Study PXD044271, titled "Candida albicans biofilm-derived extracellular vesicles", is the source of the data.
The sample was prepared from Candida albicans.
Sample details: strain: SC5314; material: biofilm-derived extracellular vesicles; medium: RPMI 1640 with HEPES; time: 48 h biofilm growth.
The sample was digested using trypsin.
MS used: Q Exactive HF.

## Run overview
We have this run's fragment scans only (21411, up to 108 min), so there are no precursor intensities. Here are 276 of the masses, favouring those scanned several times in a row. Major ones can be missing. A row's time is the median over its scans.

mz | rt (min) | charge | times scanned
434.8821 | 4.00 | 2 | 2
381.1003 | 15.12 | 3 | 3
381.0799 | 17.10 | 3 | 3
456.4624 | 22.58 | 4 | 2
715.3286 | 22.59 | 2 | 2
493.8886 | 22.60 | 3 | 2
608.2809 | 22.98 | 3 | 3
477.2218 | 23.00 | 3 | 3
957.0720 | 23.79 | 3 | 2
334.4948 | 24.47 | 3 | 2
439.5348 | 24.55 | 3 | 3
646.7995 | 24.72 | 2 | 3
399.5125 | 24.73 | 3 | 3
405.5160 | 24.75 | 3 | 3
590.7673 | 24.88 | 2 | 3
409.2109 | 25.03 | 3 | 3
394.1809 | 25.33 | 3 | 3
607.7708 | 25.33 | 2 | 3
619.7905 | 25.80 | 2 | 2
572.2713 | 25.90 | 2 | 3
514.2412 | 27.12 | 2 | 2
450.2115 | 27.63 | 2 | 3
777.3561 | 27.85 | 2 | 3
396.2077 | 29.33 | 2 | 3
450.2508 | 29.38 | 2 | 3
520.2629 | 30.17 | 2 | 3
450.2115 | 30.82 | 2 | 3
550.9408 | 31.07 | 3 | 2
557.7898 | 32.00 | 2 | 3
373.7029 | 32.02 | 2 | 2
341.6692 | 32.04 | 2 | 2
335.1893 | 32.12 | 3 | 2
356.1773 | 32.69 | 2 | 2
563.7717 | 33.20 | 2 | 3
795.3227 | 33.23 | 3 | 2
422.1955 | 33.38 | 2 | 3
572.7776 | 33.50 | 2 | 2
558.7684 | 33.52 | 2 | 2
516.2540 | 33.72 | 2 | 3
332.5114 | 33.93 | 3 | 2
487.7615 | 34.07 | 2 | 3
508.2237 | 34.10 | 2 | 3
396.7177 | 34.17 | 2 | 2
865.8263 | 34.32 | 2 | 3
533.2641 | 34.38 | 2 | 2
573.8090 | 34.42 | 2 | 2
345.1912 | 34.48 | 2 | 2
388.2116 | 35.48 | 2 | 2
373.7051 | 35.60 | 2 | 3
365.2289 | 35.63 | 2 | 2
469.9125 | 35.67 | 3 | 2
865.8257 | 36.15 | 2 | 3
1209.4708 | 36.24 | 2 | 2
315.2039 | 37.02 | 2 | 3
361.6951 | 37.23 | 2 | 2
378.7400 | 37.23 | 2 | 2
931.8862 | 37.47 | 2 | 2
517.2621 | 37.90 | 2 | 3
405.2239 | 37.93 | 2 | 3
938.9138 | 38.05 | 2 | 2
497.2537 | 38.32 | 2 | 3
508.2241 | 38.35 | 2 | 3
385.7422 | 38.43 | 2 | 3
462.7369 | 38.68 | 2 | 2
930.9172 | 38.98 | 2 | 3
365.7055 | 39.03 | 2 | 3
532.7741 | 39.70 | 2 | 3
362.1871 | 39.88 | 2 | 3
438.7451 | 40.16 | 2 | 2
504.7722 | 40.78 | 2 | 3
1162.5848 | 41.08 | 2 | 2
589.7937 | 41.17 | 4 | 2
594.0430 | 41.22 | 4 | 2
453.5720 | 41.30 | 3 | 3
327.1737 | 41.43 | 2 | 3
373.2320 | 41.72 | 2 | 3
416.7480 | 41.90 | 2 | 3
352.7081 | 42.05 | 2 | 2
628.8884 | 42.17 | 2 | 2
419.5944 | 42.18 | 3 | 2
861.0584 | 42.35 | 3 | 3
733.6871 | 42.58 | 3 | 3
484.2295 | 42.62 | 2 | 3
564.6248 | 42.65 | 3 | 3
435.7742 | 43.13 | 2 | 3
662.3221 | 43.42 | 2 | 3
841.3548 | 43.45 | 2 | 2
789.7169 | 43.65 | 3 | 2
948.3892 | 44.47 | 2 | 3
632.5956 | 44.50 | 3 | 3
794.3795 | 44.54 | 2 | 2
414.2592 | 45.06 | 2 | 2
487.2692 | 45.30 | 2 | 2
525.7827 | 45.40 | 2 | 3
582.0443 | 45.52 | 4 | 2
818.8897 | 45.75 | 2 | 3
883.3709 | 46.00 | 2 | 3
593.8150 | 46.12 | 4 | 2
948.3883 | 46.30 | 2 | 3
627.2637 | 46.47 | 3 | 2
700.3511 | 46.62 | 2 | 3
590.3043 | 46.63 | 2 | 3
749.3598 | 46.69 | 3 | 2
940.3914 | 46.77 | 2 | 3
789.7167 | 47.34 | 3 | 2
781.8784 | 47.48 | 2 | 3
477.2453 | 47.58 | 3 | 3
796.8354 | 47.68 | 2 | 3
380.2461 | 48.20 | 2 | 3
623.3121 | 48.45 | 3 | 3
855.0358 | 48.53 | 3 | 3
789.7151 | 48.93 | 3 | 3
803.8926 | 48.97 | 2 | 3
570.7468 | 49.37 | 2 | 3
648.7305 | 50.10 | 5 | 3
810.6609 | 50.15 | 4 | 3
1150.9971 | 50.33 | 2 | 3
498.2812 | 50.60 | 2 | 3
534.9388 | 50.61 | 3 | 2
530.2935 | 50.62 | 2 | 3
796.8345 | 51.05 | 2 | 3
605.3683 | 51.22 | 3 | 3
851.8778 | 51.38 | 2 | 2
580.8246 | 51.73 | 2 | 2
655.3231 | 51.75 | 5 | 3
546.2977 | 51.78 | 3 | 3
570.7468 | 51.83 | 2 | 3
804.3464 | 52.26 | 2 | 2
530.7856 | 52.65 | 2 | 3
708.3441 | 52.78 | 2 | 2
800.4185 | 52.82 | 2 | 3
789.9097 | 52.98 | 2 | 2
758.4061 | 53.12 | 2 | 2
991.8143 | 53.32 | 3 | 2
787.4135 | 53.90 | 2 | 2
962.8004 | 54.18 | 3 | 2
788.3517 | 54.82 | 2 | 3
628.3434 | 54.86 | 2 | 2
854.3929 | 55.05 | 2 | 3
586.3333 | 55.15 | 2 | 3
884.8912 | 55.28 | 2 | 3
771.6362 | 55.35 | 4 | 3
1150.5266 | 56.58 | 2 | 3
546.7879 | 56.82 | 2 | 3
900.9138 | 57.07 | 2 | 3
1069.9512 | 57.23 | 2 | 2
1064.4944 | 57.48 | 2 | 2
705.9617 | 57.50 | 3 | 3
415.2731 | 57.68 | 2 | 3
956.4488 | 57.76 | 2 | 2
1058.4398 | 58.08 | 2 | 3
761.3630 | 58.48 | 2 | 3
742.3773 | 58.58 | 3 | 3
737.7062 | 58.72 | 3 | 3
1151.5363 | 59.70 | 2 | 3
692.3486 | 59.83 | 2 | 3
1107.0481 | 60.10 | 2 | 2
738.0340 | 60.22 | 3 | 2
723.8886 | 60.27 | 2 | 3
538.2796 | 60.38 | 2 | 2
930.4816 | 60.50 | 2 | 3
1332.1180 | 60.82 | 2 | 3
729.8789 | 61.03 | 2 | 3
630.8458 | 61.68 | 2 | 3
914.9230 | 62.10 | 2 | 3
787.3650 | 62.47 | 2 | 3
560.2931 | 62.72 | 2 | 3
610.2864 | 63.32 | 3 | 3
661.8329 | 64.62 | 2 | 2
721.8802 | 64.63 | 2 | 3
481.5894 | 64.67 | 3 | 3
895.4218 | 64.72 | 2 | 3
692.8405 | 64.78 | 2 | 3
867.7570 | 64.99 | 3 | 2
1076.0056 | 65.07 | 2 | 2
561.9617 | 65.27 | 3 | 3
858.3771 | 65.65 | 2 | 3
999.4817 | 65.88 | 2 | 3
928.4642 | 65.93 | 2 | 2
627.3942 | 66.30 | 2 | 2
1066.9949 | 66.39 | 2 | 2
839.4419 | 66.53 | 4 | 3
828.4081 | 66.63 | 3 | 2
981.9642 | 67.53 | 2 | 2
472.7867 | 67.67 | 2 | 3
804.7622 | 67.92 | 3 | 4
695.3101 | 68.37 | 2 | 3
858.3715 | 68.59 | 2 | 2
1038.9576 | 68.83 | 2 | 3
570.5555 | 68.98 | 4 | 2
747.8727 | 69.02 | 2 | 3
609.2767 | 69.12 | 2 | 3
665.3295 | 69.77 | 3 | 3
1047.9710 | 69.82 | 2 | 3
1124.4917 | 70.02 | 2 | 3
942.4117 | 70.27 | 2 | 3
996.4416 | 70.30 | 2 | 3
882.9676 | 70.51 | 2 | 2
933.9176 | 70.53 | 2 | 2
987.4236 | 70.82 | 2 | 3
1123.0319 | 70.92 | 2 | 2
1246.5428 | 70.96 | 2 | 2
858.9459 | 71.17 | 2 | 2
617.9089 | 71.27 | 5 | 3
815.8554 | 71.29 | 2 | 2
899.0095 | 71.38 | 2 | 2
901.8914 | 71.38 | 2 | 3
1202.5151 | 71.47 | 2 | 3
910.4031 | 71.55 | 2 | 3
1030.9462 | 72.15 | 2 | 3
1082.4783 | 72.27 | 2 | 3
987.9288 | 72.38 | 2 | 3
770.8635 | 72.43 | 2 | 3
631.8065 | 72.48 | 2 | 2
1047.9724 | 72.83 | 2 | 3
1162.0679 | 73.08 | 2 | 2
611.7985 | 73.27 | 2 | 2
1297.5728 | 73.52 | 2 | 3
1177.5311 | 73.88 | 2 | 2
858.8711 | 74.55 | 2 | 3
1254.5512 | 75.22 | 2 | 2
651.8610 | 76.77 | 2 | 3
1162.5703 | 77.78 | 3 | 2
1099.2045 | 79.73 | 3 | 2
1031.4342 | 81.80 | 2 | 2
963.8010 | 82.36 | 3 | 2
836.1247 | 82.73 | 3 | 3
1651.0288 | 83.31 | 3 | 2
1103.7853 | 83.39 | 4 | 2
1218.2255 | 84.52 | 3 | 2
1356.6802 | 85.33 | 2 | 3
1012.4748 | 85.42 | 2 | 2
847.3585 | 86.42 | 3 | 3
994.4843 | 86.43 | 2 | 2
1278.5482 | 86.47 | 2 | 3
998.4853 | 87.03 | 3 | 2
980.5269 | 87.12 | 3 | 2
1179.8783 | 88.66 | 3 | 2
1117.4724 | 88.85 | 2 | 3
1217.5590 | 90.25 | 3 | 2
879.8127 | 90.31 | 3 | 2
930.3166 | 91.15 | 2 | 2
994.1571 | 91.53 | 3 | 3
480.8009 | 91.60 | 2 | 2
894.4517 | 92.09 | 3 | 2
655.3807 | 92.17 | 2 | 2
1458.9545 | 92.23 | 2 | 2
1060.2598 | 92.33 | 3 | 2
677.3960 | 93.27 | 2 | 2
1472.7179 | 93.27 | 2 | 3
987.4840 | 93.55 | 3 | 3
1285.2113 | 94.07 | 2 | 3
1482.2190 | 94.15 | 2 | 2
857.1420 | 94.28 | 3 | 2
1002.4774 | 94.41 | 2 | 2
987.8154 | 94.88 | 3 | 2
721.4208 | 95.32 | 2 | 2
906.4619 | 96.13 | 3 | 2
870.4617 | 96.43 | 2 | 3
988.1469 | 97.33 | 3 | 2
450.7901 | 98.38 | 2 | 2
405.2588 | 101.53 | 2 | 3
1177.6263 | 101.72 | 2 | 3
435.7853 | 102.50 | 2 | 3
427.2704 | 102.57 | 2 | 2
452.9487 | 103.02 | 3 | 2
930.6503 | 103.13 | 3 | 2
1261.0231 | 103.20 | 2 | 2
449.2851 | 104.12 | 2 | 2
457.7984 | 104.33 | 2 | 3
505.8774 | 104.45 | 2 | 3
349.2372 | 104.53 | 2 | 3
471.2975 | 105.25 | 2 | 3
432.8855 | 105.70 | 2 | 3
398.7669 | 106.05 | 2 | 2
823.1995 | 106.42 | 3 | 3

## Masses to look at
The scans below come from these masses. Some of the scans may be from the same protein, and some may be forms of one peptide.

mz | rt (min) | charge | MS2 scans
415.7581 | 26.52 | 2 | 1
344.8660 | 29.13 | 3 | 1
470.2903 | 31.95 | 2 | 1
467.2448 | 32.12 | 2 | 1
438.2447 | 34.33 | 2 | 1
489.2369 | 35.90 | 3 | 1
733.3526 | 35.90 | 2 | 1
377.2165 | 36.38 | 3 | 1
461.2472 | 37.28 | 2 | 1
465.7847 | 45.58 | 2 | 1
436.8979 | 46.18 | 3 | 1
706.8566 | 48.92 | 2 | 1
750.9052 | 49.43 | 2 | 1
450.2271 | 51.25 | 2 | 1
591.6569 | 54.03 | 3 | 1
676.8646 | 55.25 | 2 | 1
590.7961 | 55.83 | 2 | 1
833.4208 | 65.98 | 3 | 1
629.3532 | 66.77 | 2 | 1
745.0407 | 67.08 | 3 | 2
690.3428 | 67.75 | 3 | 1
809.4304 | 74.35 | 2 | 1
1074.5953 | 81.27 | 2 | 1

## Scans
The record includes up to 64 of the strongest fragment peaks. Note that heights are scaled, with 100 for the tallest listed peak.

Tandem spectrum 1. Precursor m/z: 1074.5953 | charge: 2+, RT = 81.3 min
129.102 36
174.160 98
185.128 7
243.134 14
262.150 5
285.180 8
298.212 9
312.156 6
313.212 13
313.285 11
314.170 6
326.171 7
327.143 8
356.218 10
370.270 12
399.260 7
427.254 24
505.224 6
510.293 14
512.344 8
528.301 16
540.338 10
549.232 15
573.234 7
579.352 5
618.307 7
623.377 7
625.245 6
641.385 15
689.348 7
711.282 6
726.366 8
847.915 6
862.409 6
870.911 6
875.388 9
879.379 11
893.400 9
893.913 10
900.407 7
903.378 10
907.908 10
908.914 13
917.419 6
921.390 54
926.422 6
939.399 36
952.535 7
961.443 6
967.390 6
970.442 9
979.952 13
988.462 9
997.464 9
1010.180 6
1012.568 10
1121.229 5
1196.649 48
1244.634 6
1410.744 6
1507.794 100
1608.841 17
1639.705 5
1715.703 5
Proposed peptides:
1. AILELTPDVPSPLIAIDENK: secure, 99%
Peaks accounted for: {"129.102": "y(1)-H2O", "185.128": "b(2)", "298.212": "b(3)", "312.156": "int. PDV", "356.218": "int. ILE", "399.260": "a(4)", "427.254": "b(4)", "505.224": "y(4)", "512.344": "a(5)", "540.338": "b(5)", "579.352": "int. PSPLIA", "618.307": "y(5)", "623.377": "b(6)-H2O", "641.385": "b(6)", "689.348": "y(6)", "952.535": "b(9)", "1012.568": "y(9)", "1196.649": "y(11)", "1410.744": "y(13)", "1507.794": "y(14)", "1608.841": "y(15)"}

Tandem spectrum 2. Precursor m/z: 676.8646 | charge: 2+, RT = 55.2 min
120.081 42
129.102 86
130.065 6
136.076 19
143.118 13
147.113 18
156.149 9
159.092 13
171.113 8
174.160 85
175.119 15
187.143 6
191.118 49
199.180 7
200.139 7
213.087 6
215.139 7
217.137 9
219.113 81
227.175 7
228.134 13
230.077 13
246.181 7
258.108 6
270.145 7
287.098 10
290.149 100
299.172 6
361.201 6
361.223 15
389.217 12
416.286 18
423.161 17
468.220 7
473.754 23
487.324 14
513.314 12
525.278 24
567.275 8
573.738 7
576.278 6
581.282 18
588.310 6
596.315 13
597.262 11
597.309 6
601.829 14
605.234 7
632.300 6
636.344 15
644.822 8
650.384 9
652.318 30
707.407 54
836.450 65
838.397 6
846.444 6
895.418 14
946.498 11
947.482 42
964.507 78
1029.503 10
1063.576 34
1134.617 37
Proposed peptides:
1. AFAVQEGYAGLVK: secure, 99%
Peaks accounted for: {"120.081": "immonium F", "129.102": "y(1)-H2O", "136.076": "immonium Y", "143.118": "int. AV-CO", "147.113": "y(1)", "171.113": "int. AV", "191.118": "a(2)", "200.139": "int. VQ-CO", "219.113": "b(2)", "228.134": "int. VQ", "246.181": "y(2)", "258.108": "int. QE", "290.149": "b(3)", "299.172": "int. AVQ", "361.223": "a(4)", "389.217": "b(4)", "416.286": "y(4)", "473.754": "y(9)-H2O++", "487.324": "y(5)", "650.384": "y(6)", "707.407": "y(7)", "836.450": "y(8)", "946.498": "y(9)-H2O", "947.482": "y(9)-NH3", "964.507": "y(9)", "1063.576": "y(10)", "1134.617": "y(11)"}

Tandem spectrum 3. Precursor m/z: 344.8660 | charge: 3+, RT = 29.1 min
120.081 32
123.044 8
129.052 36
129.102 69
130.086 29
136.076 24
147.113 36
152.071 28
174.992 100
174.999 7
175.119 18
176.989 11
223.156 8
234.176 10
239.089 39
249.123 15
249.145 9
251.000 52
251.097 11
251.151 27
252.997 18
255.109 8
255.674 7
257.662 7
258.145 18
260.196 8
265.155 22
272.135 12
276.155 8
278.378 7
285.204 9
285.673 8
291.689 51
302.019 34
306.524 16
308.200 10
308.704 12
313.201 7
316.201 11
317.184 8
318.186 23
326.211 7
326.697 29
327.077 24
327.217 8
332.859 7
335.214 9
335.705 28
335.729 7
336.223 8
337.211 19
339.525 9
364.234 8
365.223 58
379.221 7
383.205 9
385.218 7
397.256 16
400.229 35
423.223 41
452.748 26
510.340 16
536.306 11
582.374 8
Proposed peptides:
1. DRKPLFEK: secure, 99%
Peaks accounted for: {"120.081": "immonium F", "129.102": "y(1)-H2O", "130.086": "y(1)-NH3", "147.113": "y(1)", "249.145": "b(4)++", "255.109": "b(2)-NH3", "258.145": "y(2)-H2O", "272.135": "b(2)", "276.155": "y(2)", "306.524": "y(7)+++", "317.184": "y(5)++", "379.221": "b(6)++", "383.205": "b(3)-NH3", "400.229": "b(3)", "423.223": "y(3)", "536.306": "y(4)"}

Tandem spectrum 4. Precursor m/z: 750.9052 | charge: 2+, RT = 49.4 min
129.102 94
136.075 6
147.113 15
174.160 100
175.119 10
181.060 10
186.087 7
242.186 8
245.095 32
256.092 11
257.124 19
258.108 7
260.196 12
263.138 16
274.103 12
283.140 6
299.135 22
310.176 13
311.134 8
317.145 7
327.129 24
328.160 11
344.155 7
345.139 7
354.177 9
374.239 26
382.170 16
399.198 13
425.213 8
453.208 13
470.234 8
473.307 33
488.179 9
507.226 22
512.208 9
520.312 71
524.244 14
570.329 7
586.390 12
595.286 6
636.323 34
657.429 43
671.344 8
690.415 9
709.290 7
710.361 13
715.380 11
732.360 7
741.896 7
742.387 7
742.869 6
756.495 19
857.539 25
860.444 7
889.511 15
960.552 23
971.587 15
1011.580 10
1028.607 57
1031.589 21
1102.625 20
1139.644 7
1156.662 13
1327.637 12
Proposed peptides:
1. ESGAQGNTVAIVNLK: secure, 99%
Peaks accounted for: {"129.102": "y(1)-H2O", "147.113": "y(1)", "242.186": "y(2)-H2O", "256.092": "b(3)-H2O", "257.124": "int. GAQ", "260.196": "y(2)", "274.103": "b(3)", "317.145": "a(4)", "327.129": "b(4)-H2O", "344.155": "int. SGAQ", "345.139": "b(4)", "374.239": "y(3)", "473.307": "y(4)", "512.208": "b(6)-H2O", "570.329": "y(11)-NH3++", "586.390": "y(5)", "657.429": "y(6)", "741.896": "parent-H2O++", "742.387": "parent-NH3++", "756.495": "y(7)", "857.539": "y(8)", "971.587": "y(9)", "1011.580": "y(10)-NH3", "1028.607": "y(10)", "1139.644": "y(11)-NH3", "1156.662": "y(11)"}

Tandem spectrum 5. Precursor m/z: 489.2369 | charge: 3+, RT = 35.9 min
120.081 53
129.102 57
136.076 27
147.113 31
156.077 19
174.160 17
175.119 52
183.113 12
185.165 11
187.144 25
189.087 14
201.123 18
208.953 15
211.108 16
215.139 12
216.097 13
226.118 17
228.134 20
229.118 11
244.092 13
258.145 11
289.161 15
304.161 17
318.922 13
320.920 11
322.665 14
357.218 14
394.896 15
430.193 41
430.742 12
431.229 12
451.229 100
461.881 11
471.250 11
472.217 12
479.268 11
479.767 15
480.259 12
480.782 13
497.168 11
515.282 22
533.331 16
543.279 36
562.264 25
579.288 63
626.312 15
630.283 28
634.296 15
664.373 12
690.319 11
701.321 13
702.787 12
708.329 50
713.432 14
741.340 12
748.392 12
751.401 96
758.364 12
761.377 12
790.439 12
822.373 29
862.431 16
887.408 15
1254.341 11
Proposed peptides:
1. DKGEITNEQFER: secure, 99%
Peaks accounted for: {"120.081": "immonium F", "175.119": "y(1)", "187.144": "int. IT-CO", "215.139": "int. IT", "216.097": "int. TN", "226.118": "y(3)++", "244.092": "int. NE", "304.161": "y(2)", "322.665": "b(6)++", "430.193": "b(4)", "451.229": "y(3)", "515.282": "a(5)", "543.279": "b(5)", "562.264": "y(4)-NH3", "579.288": "y(4)", "626.312": "b(6)-H2O", "690.319": "y(5)-H2O", "708.329": "y(5)", "741.340": "b(7)-NH3", "758.364": "b(7)", "822.373": "y(6)", "887.408": "b(8)"}

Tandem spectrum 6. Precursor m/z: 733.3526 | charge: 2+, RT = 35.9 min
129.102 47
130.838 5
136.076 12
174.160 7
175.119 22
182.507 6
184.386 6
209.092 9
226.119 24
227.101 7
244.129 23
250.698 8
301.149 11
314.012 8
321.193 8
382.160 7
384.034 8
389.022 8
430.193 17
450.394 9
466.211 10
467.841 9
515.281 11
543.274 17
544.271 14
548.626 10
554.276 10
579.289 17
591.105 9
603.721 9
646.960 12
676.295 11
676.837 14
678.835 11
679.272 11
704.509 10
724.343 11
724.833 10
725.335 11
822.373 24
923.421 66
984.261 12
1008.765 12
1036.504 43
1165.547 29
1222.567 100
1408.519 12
Same neutral mass as scan 5, at another charge and at about the same time. Shared peaks include that scan's b(4), b(5), y(1), y(4) and y(6).
Proposed peptides:
1. DKGEITNEQFER: secure, 99%
Peaks accounted for: {"175.119": "y(1)", "226.119": "b(2)-H2O", "227.101": "b(2)-NH3", "244.129": "b(2)", "301.149": "b(3)", "430.193": "b(4)", "515.281": "a(5)", "543.274": "b(5)", "579.289": "y(4)", "724.343": "parent-H2O++", "724.833": "parent-NH3++", "725.335": "parent-NH3++ isotope", "822.373": "y(6)", "923.421": "y(7)", "1036.504": "y(8)", "1165.547": "y(9)", "1222.567": "y(10)"}

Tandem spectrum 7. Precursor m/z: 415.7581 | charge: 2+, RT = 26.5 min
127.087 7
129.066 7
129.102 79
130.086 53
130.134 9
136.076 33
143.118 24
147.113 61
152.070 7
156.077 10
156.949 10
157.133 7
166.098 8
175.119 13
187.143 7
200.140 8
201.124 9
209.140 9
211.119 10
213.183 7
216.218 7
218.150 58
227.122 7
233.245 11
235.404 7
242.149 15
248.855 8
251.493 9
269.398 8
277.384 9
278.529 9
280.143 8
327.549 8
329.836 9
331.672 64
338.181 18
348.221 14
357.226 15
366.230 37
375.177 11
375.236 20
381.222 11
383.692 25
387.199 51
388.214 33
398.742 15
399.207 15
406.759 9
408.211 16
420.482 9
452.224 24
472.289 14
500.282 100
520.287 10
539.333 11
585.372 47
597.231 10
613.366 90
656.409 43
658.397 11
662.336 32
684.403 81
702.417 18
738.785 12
Proposed peptides:
1. RTEIIAK: probable, 85%
Peaks accounted for: {"129.102": "y(1)-H2O", "130.086": "y(1)-NH3", "147.113": "y(1)", "200.140": "y(2)-H2O", "201.124": "y(2)-NH3", "218.150": "y(2)", "387.199": "b(3)", "472.289": "a(4)", "500.282": "b(4)", "585.372": "a(5)", "613.366": "b(5)", "656.409": "a(6)", "684.403": "b(6)"}

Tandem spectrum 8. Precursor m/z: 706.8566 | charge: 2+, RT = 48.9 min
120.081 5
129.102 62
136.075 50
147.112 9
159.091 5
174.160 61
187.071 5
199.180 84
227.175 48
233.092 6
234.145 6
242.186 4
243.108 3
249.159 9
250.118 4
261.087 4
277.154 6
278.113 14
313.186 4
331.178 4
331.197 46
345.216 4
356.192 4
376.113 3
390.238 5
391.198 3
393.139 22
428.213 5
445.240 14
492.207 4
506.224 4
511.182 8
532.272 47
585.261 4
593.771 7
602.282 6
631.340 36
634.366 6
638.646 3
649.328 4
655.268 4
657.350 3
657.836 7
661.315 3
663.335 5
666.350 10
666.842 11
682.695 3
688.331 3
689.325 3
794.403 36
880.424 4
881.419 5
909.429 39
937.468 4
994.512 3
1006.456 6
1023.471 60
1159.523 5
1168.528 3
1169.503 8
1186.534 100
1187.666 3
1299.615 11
Proposed peptides:
1. LLYNDYVSNPSK: secure, 99%
Peaks accounted for: {"129.102": "y(1)-H2O", "136.075": "immonium Y", "147.112": "y(1)", "199.180": "a(2)", "227.175": "b(2)", "234.145": "y(2)", "249.159": "int. LY-CO", "250.118": "int. YN-CO", "277.154": "int. LY", "278.113": "int. YN", "313.186": "y(3)-H2O", "331.197": "y(3)", "390.238": "b(3)", "391.198": "int. LYN", "393.139": "int. YND", "428.213": "y(4)-NH3", "445.240": "y(4)", "492.207": "int. NDYV", "506.224": "int. LYND", "532.272": "y(5)", "585.261": "y(10)-NH3++", "593.771": "y(10)++", "602.282": "b(5)-NH3", "631.340": "y(6)", "794.403": "y(7)", "909.429": "y(8)", "1023.471": "y(9)", "1168.528": "y(10)-H2O", "1169.503": "y(10)-NH3", "1186.534": "y(10)", "1299.615": "y(11)"}

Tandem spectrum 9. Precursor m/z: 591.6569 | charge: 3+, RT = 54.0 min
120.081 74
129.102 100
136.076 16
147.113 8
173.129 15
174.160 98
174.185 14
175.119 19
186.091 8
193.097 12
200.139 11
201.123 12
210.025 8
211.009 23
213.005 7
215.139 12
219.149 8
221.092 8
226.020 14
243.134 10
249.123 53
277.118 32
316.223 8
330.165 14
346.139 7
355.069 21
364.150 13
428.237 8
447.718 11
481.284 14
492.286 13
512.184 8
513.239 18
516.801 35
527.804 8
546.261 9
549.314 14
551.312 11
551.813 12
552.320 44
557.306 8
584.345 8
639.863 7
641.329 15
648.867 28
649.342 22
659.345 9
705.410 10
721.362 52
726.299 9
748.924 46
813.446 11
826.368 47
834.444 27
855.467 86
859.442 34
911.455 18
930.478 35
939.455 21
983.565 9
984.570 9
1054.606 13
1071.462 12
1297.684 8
Proposed peptides:
1. FESIELAKPVLQQDR: secure, 99%
Peaks accounted for: {"120.081": "immonium F", "175.119": "y(1)", "249.123": "a(2)", "277.118": "b(2)", "330.165": "int. ESI", "346.139": "b(3)-H2O", "364.150": "b(3)", "428.237": "y(7)++", "492.286": "y(8)++", "527.804": "y(9)++", "546.261": "y(4)", "584.345": "y(10)++", "639.863": "y(11)-H2O++", "648.867": "y(11)++", "659.345": "y(5)", "705.410": "y(12)++", "748.924": "y(13)++", "813.446": "y(14)++", "855.467": "y(7)", "983.565": "y(8)", "984.570": "y(8) isotope", "1054.606": "y(9)"}

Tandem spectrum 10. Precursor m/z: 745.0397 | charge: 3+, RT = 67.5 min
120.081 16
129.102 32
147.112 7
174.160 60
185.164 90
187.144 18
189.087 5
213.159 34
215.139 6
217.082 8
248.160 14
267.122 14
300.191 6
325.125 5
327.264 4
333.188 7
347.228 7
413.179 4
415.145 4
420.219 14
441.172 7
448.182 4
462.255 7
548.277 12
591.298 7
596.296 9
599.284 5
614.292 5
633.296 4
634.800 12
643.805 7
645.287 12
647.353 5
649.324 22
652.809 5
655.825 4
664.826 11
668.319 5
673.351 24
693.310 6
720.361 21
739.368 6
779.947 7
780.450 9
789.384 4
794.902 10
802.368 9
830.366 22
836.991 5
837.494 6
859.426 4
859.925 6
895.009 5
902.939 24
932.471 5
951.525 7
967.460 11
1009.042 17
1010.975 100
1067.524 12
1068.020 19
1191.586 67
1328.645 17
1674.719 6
Proposed peptides:
1. VLSESEFLHPEFNIEDVTK: secure, 99%
Peaks accounted for: {"120.081": "immonium F", "129.102": "y(1)-H2O", "147.112": "y(1)", "185.164": "a(2)", "189.087": "int. SE-CO", "213.159": "b(2)", "217.082": "int. SE", "248.160": "y(2)", "300.191": "b(3)", "347.228": "y(3)", "462.255": "y(4)", "591.298": "y(5)", "596.296": "y(10)++", "655.825": "y(11)-H2O++", "664.826": "y(11)++", "739.368": "parent-NH3+++", "794.902": "y(13)++", "859.426": "y(14)++", "859.925": "y(14)++ isotope", "902.939": "y(15)++", "967.460": "y(16)++", "1010.975": "y(17)++", "1067.524": "y(18)++", "1068.020": "y(18)++ isotope", "1191.586": "y(10)", "1328.645": "y(11)"}

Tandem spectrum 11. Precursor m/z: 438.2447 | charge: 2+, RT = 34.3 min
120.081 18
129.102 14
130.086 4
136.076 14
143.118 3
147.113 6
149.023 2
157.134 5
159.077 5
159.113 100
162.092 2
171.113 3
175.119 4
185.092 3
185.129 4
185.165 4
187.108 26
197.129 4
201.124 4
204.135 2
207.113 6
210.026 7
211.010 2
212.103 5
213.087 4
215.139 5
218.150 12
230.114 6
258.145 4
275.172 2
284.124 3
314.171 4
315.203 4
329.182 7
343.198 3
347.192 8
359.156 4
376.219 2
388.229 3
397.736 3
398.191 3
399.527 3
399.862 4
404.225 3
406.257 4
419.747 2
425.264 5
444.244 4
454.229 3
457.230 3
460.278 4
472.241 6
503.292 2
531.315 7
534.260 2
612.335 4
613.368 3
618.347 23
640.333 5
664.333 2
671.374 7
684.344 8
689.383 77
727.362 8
Proposed peptides:
1. SVASAIEAK: secure, 99%
Peaks accounted for: {"129.102": "y(1)-H2O", "130.086": "y(1)-NH3", "143.118": "int. VA-CO", "147.113": "y(1)", "157.134": "int. AI-CO", "159.077": "int. AS", "159.113": "a(2)", "171.113": "int. VA", "185.129": "int. AI", "187.108": "b(2)", "201.124": "y(2)-NH3", "212.103": "int. ASA-H2O", "218.150": "y(2)", "230.114": "int. ASA", "258.145": "b(3)", "314.171": "int. AIE", "329.182": "y(3)-H2O", "343.198": "int. ASAI", "347.192": "y(3)", "460.278": "y(4)", "531.315": "y(5)", "618.347": "y(6)", "640.333": "b(7)-H2O", "671.374": "y(7)-H2O", "689.383": "y(7)"}

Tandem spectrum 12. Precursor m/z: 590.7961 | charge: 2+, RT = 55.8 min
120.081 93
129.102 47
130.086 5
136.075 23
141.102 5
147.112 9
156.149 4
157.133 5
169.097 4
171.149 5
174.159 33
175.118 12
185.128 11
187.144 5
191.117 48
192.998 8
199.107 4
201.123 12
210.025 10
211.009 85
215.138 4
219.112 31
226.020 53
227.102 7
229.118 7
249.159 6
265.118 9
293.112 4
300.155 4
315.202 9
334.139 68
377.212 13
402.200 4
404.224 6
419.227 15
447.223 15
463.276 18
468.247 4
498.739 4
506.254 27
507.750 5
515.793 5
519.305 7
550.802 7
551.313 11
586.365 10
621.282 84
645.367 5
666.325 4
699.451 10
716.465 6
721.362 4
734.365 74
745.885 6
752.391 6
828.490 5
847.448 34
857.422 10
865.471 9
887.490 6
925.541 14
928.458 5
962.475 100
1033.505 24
Proposed peptides:
1. FADLIDETTR: secure, 99%
Peaks accounted for: {"120.081": "immonium F", "175.118": "y(1)", "191.117": "a(2)", "201.123": "int. DL-CO", "219.112": "b(2)", "229.118": "int. DL", "300.155": "int. ADL", "334.139": "b(3)", "377.212": "y(3)", "419.227": "a(4)", "447.223": "b(4)", "506.254": "y(4)", "621.282": "y(5)", "734.365": "y(6)", "847.448": "y(7)", "962.475": "y(8)", "1033.505": "y(9)"}

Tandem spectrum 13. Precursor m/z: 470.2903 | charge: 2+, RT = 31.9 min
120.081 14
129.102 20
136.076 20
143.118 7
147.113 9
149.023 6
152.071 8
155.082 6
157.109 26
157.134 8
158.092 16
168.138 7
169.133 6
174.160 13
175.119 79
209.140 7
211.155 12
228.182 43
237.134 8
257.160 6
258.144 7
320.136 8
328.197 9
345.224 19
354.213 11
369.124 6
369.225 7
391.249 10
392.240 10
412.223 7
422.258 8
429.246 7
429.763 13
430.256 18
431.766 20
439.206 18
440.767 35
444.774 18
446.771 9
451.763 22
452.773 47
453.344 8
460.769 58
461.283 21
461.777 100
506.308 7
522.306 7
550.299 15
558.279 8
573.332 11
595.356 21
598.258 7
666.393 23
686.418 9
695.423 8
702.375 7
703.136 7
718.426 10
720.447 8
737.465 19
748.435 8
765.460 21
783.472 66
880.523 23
Proposed peptides:
1. RPLVEAVR: secure, 99%
Peaks accounted for: {"157.109": "y(1)-H2O", "158.092": "y(1)-NH3", "175.119": "y(1)", "237.134": "b(2)-NH3", "257.160": "y(2)-NH3", "328.197": "y(3)-NH3", "345.224": "y(3)", "392.240": "y(7)++", "461.283": "parent-H2O++", "461.777": "parent-NH3++", "573.332": "y(5)", "595.356": "b(5)", "666.393": "b(6)", "686.418": "y(6)", "737.465": "a(7)", "748.435": "b(7)-NH3", "765.460": "b(7)", "783.472": "y(7)"}

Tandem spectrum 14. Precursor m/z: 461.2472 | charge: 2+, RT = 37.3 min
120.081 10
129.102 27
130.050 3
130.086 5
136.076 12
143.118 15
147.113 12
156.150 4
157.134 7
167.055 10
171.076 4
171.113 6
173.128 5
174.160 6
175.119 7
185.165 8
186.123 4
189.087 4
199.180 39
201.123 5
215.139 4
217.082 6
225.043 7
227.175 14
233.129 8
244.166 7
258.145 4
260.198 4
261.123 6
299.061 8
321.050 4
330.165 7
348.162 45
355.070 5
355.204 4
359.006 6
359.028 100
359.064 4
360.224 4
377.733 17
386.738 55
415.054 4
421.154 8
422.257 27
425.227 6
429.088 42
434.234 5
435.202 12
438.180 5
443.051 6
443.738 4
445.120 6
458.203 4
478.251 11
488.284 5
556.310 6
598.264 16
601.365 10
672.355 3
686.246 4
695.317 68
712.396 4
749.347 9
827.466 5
Proposed peptides:
1. ILPYC(+57.02)QK: probable, 90%
Peaks accounted for: {"129.102": "y(1)-H2O", "130.086": "y(1)-NH3", "136.076": "immonium Y", "147.113": "y(1)", "199.180": "a(2)", "227.175": "b(2)", "258.145": "y(2)-NH3", "348.162": "y(5)++", "421.154": "int. PYC(+57.02)", "435.202": "y(3)", "598.264": "y(4)", "695.317": "y(5)"}

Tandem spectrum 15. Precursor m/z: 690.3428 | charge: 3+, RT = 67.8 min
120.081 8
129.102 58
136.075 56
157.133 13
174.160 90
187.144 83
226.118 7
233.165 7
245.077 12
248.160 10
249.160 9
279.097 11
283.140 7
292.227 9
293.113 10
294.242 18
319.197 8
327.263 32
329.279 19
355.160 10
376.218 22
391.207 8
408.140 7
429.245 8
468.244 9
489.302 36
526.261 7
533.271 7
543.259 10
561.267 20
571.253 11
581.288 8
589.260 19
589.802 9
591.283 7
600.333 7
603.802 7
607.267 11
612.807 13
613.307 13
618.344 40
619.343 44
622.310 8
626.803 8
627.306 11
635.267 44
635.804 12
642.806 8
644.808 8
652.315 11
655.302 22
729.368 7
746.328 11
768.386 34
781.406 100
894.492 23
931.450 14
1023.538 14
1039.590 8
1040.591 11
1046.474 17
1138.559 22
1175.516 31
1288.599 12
Proposed peptides:
1. DGKPQELYDELYELGATK: secure, 99%
Peaks accounted for: {"129.102": "y(1)-H2O", "136.075": "immonium Y", "226.118": "int. PQ", "245.077": "int. DE", "248.160": "y(2)", "279.097": "int. YD", "283.140": "b(3)-H2O", "293.113": "int. YE", "319.197": "y(3)", "355.160": "int. PQE", "376.218": "y(4)", "391.207": "y(7)++", "408.140": "int. YDE", "468.244": "int. PQEL", "489.302": "y(5)", "526.261": "b(5)", "561.267": "y(10)-NH3++", "600.333": "y(6)-H2O", "618.344": "y(6)", "627.306": "a(6)", "635.804": "b(11)-H2O++", "642.806": "y(11)-NH3++", "644.808": "b(11)++", "655.302": "b(6)", "746.328": "int. PQELYD", "768.386": "b(7)", "781.406": "y(7)", "894.492": "y(8)", "931.450": "b(8)", "1023.538": "y(9)", "1046.474": "b(9)", "1138.559": "y(10)", "1175.516": "b(10)", "1288.599": "b(11)"}

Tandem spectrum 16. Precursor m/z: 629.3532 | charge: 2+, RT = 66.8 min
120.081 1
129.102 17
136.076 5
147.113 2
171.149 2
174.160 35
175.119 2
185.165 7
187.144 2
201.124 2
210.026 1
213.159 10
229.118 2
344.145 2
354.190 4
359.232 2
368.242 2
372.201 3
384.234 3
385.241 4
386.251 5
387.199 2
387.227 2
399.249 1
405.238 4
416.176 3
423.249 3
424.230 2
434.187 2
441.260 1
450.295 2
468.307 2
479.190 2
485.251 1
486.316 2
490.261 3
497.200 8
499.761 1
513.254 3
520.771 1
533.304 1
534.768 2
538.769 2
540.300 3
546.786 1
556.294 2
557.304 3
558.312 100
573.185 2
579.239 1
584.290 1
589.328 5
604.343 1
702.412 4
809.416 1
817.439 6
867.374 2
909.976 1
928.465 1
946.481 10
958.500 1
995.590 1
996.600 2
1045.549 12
Proposed peptides:
1. VLVEDIVSLDR: secure, 99%
Peaks accounted for: {"175.119": "y(1)", "185.165": "a(2)", "213.159": "b(2)", "490.261": "y(4)", "556.294": "b(5)", "589.328": "y(5)", "702.412": "y(6)", "817.439": "y(7)", "928.465": "y(8)-H2O", "946.481": "y(8)", "1045.549": "y(9)"}

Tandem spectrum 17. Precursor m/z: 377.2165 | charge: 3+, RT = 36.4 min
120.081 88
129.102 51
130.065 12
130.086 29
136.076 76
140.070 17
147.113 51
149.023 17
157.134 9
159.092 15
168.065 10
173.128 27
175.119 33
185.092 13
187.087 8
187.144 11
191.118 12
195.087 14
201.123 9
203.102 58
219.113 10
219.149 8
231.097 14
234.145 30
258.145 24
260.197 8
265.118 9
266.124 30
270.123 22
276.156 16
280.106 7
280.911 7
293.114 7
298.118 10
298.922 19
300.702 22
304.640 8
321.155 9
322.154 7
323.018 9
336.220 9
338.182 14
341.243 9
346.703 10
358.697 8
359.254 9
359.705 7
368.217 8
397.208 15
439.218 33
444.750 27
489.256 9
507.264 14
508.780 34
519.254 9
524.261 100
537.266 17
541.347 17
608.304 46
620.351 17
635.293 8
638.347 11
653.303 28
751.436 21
Proposed peptides:
1. IAGHIQLYSK: secure, 99%
Peaks accounted for: {"129.102": "y(1)-H2O", "130.086": "y(1)-NH3", "136.076": "immonium Y", "147.113": "y(1)", "157.134": "a(2)", "234.145": "y(2)", "266.124": "int. AGH", "397.208": "y(3)", "444.750": "y(7)++", "508.780": "y(9)++", "620.351": "b(6)", "638.347": "y(5)", "751.436": "y(6)"}

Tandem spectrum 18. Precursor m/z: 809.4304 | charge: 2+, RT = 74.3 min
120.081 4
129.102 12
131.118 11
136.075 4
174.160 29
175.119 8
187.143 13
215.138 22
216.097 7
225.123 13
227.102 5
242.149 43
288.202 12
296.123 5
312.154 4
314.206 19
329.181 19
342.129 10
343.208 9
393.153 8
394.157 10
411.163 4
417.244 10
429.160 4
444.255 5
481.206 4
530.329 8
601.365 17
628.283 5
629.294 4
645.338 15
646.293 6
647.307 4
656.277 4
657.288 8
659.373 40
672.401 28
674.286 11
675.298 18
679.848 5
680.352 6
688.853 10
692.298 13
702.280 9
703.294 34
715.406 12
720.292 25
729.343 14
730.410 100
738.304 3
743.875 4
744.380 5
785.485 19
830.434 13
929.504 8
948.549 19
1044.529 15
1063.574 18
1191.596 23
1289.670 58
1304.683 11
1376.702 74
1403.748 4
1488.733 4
Proposed peptides:
1. IQSPEDYLAAIELR: secure, 99%
Peaks accounted for: {"136.075": "immonium Y", "175.119": "y(1)", "216.097": "int. QS", "225.123": "b(2)-NH3", "227.102": "int. PE", "242.149": "b(2)", "288.202": "y(2)", "312.154": "b(3)-NH3", "329.181": "b(3)", "342.129": "int. PED", "417.244": "y(3)", "429.160": "int. SPED", "530.329": "y(4)", "601.365": "y(5)", "645.338": "y(11)++", "672.401": "y(6)", "679.848": "y(12)-H2O++", "680.352": "y(12)-H2O++ isotope", "688.853": "y(12)++", "743.875": "y(13)-H2O++", "744.380": "y(13)-H2O++ isotope", "785.485": "y(7)", "948.549": "y(8)", "1063.574": "y(9)", "1289.670": "y(11)", "1376.702": "y(12)"}
Probably mixed in: TLVLFDVDGTLTPAR, charge 2, m/z 809.44; its peaks: b(2) 215.138, b(3) 314.206, y(3) 343.208, y(4) 444.255, y(7) 715.406, y(8) 830.434, y(9) 929.504, y(10) 1044.529, y(11) 1191.596, y(12) 1304.683, y(13) 1403.748

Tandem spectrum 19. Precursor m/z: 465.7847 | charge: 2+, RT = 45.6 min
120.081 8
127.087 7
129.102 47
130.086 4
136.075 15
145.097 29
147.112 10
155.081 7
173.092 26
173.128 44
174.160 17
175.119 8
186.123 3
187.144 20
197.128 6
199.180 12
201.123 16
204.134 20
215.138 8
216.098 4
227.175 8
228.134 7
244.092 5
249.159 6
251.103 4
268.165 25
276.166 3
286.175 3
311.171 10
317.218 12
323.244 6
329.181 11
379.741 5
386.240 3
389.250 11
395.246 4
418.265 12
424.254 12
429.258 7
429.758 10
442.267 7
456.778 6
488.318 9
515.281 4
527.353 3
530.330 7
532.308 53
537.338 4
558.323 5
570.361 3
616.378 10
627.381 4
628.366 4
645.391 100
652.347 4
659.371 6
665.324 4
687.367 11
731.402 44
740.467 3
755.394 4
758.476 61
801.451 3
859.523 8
Proposed peptides:
1. ATILNTIGK: secure, 99%
Peaks accounted for: {"129.102": "y(1)-H2O", "130.086": "y(1)-NH3", "145.097": "a(2)", "147.112": "y(1)", "155.081": "b(2)-H2O", "173.092": "b(2)", "186.123": "y(2)-H2O", "187.144": "int. TI-CO", "197.128": "int. TI-H2O", "199.180": "int. IL-CO", "201.123": "y(4)-NH3++", "204.134": "y(2)", "215.138": "int. TI", "216.098": "int. NT", "227.175": "int. IL", "228.134": "int. LN", "268.165": "b(3)-H2O", "286.175": "b(3)", "311.171": "int. LNT-H2O", "317.218": "y(3)", "329.181": "int. LNT", "379.741": "y(7)++", "418.265": "y(4)", "442.267": "int. TILN", "456.778": "parent-H2O++", "515.281": "y(5)-NH3", "532.308": "y(5)", "627.381": "y(6)-H2O", "628.366": "y(6)-NH3", "645.391": "y(6)", "740.467": "y(7)-H2O", "758.476": "y(7)", "859.523": "y(8)"}

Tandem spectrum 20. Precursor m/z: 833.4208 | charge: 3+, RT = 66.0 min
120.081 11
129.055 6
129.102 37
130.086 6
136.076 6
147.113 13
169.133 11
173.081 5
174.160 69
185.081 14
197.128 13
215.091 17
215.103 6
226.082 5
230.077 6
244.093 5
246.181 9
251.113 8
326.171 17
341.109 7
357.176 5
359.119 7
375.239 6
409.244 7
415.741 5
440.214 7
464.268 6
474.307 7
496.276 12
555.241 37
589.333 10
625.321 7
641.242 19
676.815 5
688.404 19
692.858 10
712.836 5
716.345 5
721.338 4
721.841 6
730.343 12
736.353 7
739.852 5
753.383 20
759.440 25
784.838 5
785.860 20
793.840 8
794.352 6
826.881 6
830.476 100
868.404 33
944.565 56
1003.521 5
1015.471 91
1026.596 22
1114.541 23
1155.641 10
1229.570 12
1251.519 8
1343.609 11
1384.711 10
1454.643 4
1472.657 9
Proposed peptides:
1. KFVVDVAAPVENDVFDQESYVK: secure, 99%
Peaks accounted for: {"120.081": "immonium F", "129.102": "y(1)-H2O", "130.086": "y(1)-NH3", "136.076": "immonium Y", "147.113": "y(1)", "169.133": "int. PV-CO", "197.128": "int. PV", "215.103": "int. VD", "226.082": "int. EN-H2O", "230.077": "int. ND", "244.093": "int. EN", "246.181": "y(2)", "326.171": "int. PVE", "341.109": "int. END-H2O", "357.176": "int. DVAA", "359.119": "int. END", "375.239": "b(3)", "409.244": "y(3)", "415.741": "b(8)++", "440.214": "int. PVEN", "464.268": "b(9)++", "474.307": "b(4)", "496.276": "y(4)", "555.241": "int. PVEND", "589.333": "b(5)", "625.321": "y(5)", "688.404": "b(6)", "692.858": "b(13)++", "736.353": "y(6)-NH3", "753.383": "y(6)", "759.440": "b(7)", "830.476": "b(8)", "868.404": "y(7)", "1015.471": "y(8)", "1026.596": "b(10)", "1114.541": "y(9)", "1155.641": "b(11)", "1229.570": "y(10)", "1343.609": "y(11)", "1384.711": "b(13)", "1454.643": "y(12)-H2O", "1472.657": "y(12)"}

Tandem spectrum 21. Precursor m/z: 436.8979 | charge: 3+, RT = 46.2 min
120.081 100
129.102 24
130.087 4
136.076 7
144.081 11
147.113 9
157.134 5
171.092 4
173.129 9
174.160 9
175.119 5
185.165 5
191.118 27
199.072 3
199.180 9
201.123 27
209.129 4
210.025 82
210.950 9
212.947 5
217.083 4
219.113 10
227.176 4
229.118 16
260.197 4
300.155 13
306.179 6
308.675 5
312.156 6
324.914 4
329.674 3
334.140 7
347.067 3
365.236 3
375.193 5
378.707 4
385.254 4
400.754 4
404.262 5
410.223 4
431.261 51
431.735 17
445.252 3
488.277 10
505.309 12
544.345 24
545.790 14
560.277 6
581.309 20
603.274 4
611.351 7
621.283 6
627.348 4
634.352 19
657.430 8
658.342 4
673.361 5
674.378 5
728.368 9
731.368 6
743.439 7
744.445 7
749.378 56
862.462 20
Against scan 12, this peptide measures about 128.09 Da heavier. The peaks in common include scan 12's b(2) and b(3). Moved by the same mass: that scan's y(3) to 505.309 (y(4) here), y(4) to 634.352 (y(5) here), y(5) to 749.378 (y(6) here), y(6) to 862.462 (y(7) here).
Proposed peptides:
1. FADLIDETTRK: secure, 99%
Peaks accounted for: {"120.081": "immonium F", "129.102": "y(1)-H2O", "130.087": "y(1)-NH3", "147.113": "y(1)", "191.118": "a(2)", "199.180": "int. LI-CO", "201.123": "int. DL-CO", "219.113": "b(2)", "227.176": "int. LI", "229.118": "int. DL", "300.155": "int. ADL", "308.675": "y(5)-H2O++", "334.140": "b(3)", "375.193": "y(6)++", "404.262": "y(3)", "431.735": "y(7)++", "488.277": "y(8)++", "505.309": "y(4)", "545.790": "y(9)++", "581.309": "y(10)++", "634.352": "y(5)", "731.368": "y(6)-H2O", "749.378": "y(6)", "862.462": "y(7)"}

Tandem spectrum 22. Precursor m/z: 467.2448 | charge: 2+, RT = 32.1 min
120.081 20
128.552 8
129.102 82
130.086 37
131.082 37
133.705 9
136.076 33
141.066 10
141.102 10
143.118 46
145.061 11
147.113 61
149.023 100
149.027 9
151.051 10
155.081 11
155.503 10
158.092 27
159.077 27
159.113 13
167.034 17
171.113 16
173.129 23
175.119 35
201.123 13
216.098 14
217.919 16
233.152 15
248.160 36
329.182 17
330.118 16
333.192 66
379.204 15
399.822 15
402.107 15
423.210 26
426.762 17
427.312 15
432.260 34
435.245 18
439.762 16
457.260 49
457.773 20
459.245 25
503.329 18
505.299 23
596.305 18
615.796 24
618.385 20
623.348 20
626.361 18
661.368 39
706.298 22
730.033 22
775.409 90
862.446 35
Proposed peptides:
1. ASNTQVWK: probable, 90%
Peaks accounted for: {"129.102": "y(1)-H2O", "130.086": "y(1)-NH3", "131.082": "a(2)", "141.066": "b(2)-H2O", "147.113": "y(1)", "159.077": "b(2)", "329.182": "int. TQV", "333.192": "y(2)", "379.204": "y(6)-H2O++", "423.210": "y(7)-NH3++", "432.260": "y(3)", "661.368": "y(5)", "775.409": "y(6)", "862.446": "y(7)"}

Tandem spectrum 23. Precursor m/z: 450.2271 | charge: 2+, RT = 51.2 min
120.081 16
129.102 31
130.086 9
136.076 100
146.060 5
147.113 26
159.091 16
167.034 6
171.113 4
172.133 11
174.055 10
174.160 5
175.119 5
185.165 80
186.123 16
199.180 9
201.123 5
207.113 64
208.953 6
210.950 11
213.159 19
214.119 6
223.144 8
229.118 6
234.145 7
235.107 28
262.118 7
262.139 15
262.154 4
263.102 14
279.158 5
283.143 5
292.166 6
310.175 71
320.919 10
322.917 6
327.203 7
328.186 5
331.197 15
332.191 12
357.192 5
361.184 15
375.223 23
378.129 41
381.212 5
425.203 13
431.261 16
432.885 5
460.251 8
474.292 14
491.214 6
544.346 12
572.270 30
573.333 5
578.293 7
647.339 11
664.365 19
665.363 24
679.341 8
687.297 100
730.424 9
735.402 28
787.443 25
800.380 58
Proposed peptides:
1. VLDFDYK: secure, 99%
Peaks accounted for: {"120.081": "immonium F", "129.102": "y(1)-H2O", "130.086": "y(1)-NH3", "136.076": "immonium Y", "147.113": "y(1)", "185.165": "a(2)", "201.123": "int. LD-CO", "213.159": "b(2)", "229.118": "int. LD", "235.107": "int. DF-CO", "263.102": "int. DF", "292.166": "y(2)-H2O", "310.175": "y(2)", "328.186": "b(3)", "378.129": "int. DFD", "425.203": "y(3)", "491.214": "int. LDFD", "572.270": "y(4)", "687.297": "y(5)", "800.380": "y(6)"}

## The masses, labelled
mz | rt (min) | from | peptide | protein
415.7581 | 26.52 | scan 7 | RTEIIAK | PFK2
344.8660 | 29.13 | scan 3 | DRKPLFEK | CHC1
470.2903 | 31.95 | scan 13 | RPLVEAVR | PFK2
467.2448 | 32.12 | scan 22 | ASNTQVWK | CHC1
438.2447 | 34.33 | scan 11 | SVASAIEAK | PFK2
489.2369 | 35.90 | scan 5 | DKGEITNEQFER | PFK2
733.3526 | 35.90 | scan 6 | DKGEITNEQFER | PFK2
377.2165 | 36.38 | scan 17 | IAGHIQLYSK | CHC1
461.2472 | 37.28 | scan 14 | ILPYC(+57.02)QK | CHC1
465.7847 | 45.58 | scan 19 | ATILNTIGK | MRF1
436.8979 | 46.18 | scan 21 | FADLIDETTRK | ERG13
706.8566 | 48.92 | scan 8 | LLYNDYVSNPSK | ERG13
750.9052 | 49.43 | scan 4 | ESGAQGNTVAIVNLK | CHC1
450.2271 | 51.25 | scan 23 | VLDFDYK | ERG13
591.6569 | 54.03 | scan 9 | FESIELAKPVLQQDR | CHC1
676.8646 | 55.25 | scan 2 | AFAVQEGYAGLVK | PFK2
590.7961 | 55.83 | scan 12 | FADLIDETTR | ERG13
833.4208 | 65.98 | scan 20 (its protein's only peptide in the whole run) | KFVVDVAAPVENDVFDQESYVK | RPL22B (rests on one peptide)
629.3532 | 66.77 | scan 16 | VLVEDIVSLDR | CHC1
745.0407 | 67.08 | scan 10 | VLSESEFLHPEFNIEDVTK | MRF1
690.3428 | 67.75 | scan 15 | DGKPQELYDELYELGATK | MRF1
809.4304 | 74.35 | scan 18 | IQSPEDYLAAIELR | ERG13
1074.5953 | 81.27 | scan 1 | AILELTPDVPSPLIAIDENK | PFK2

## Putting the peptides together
- Scans 1, 2, 5, 6, 7, 11 and 13: 6 peptides of ATP-dependent 6-phosphofructokinase subunit beta (PFK2, O94200). These scans cover residues 74-80, 215-227, 309-320, 492-511, 515-522 and 526-534 of its 946 residues.
- Scans 3, 4, 9, 14, 16, 17 and 22: 7 peptides of Clathrin heavy chain (CHC1, A0A1D8PPS9). These scans cover residues 42-56, 180-189, 431-451, 503-509, 1086-1096 and 1249-1256 of its 1660 residues.
- Scans 8, 12, 18, 21 and 23: 5 peptides of Hydroxymethylglutaryl-CoA synthase (ERG13, A0A1D8PTW6). These scans cover residues 264-286, 385-391 and 398-411 of its 451 residues.
- Scans 10, 15 and 19: 3 peptides of enoyl-[acyl-carrier-protein] reductase (MRF1, Q59TU5). These scans cover residues 199-235 and 340-348 of its 359 residues.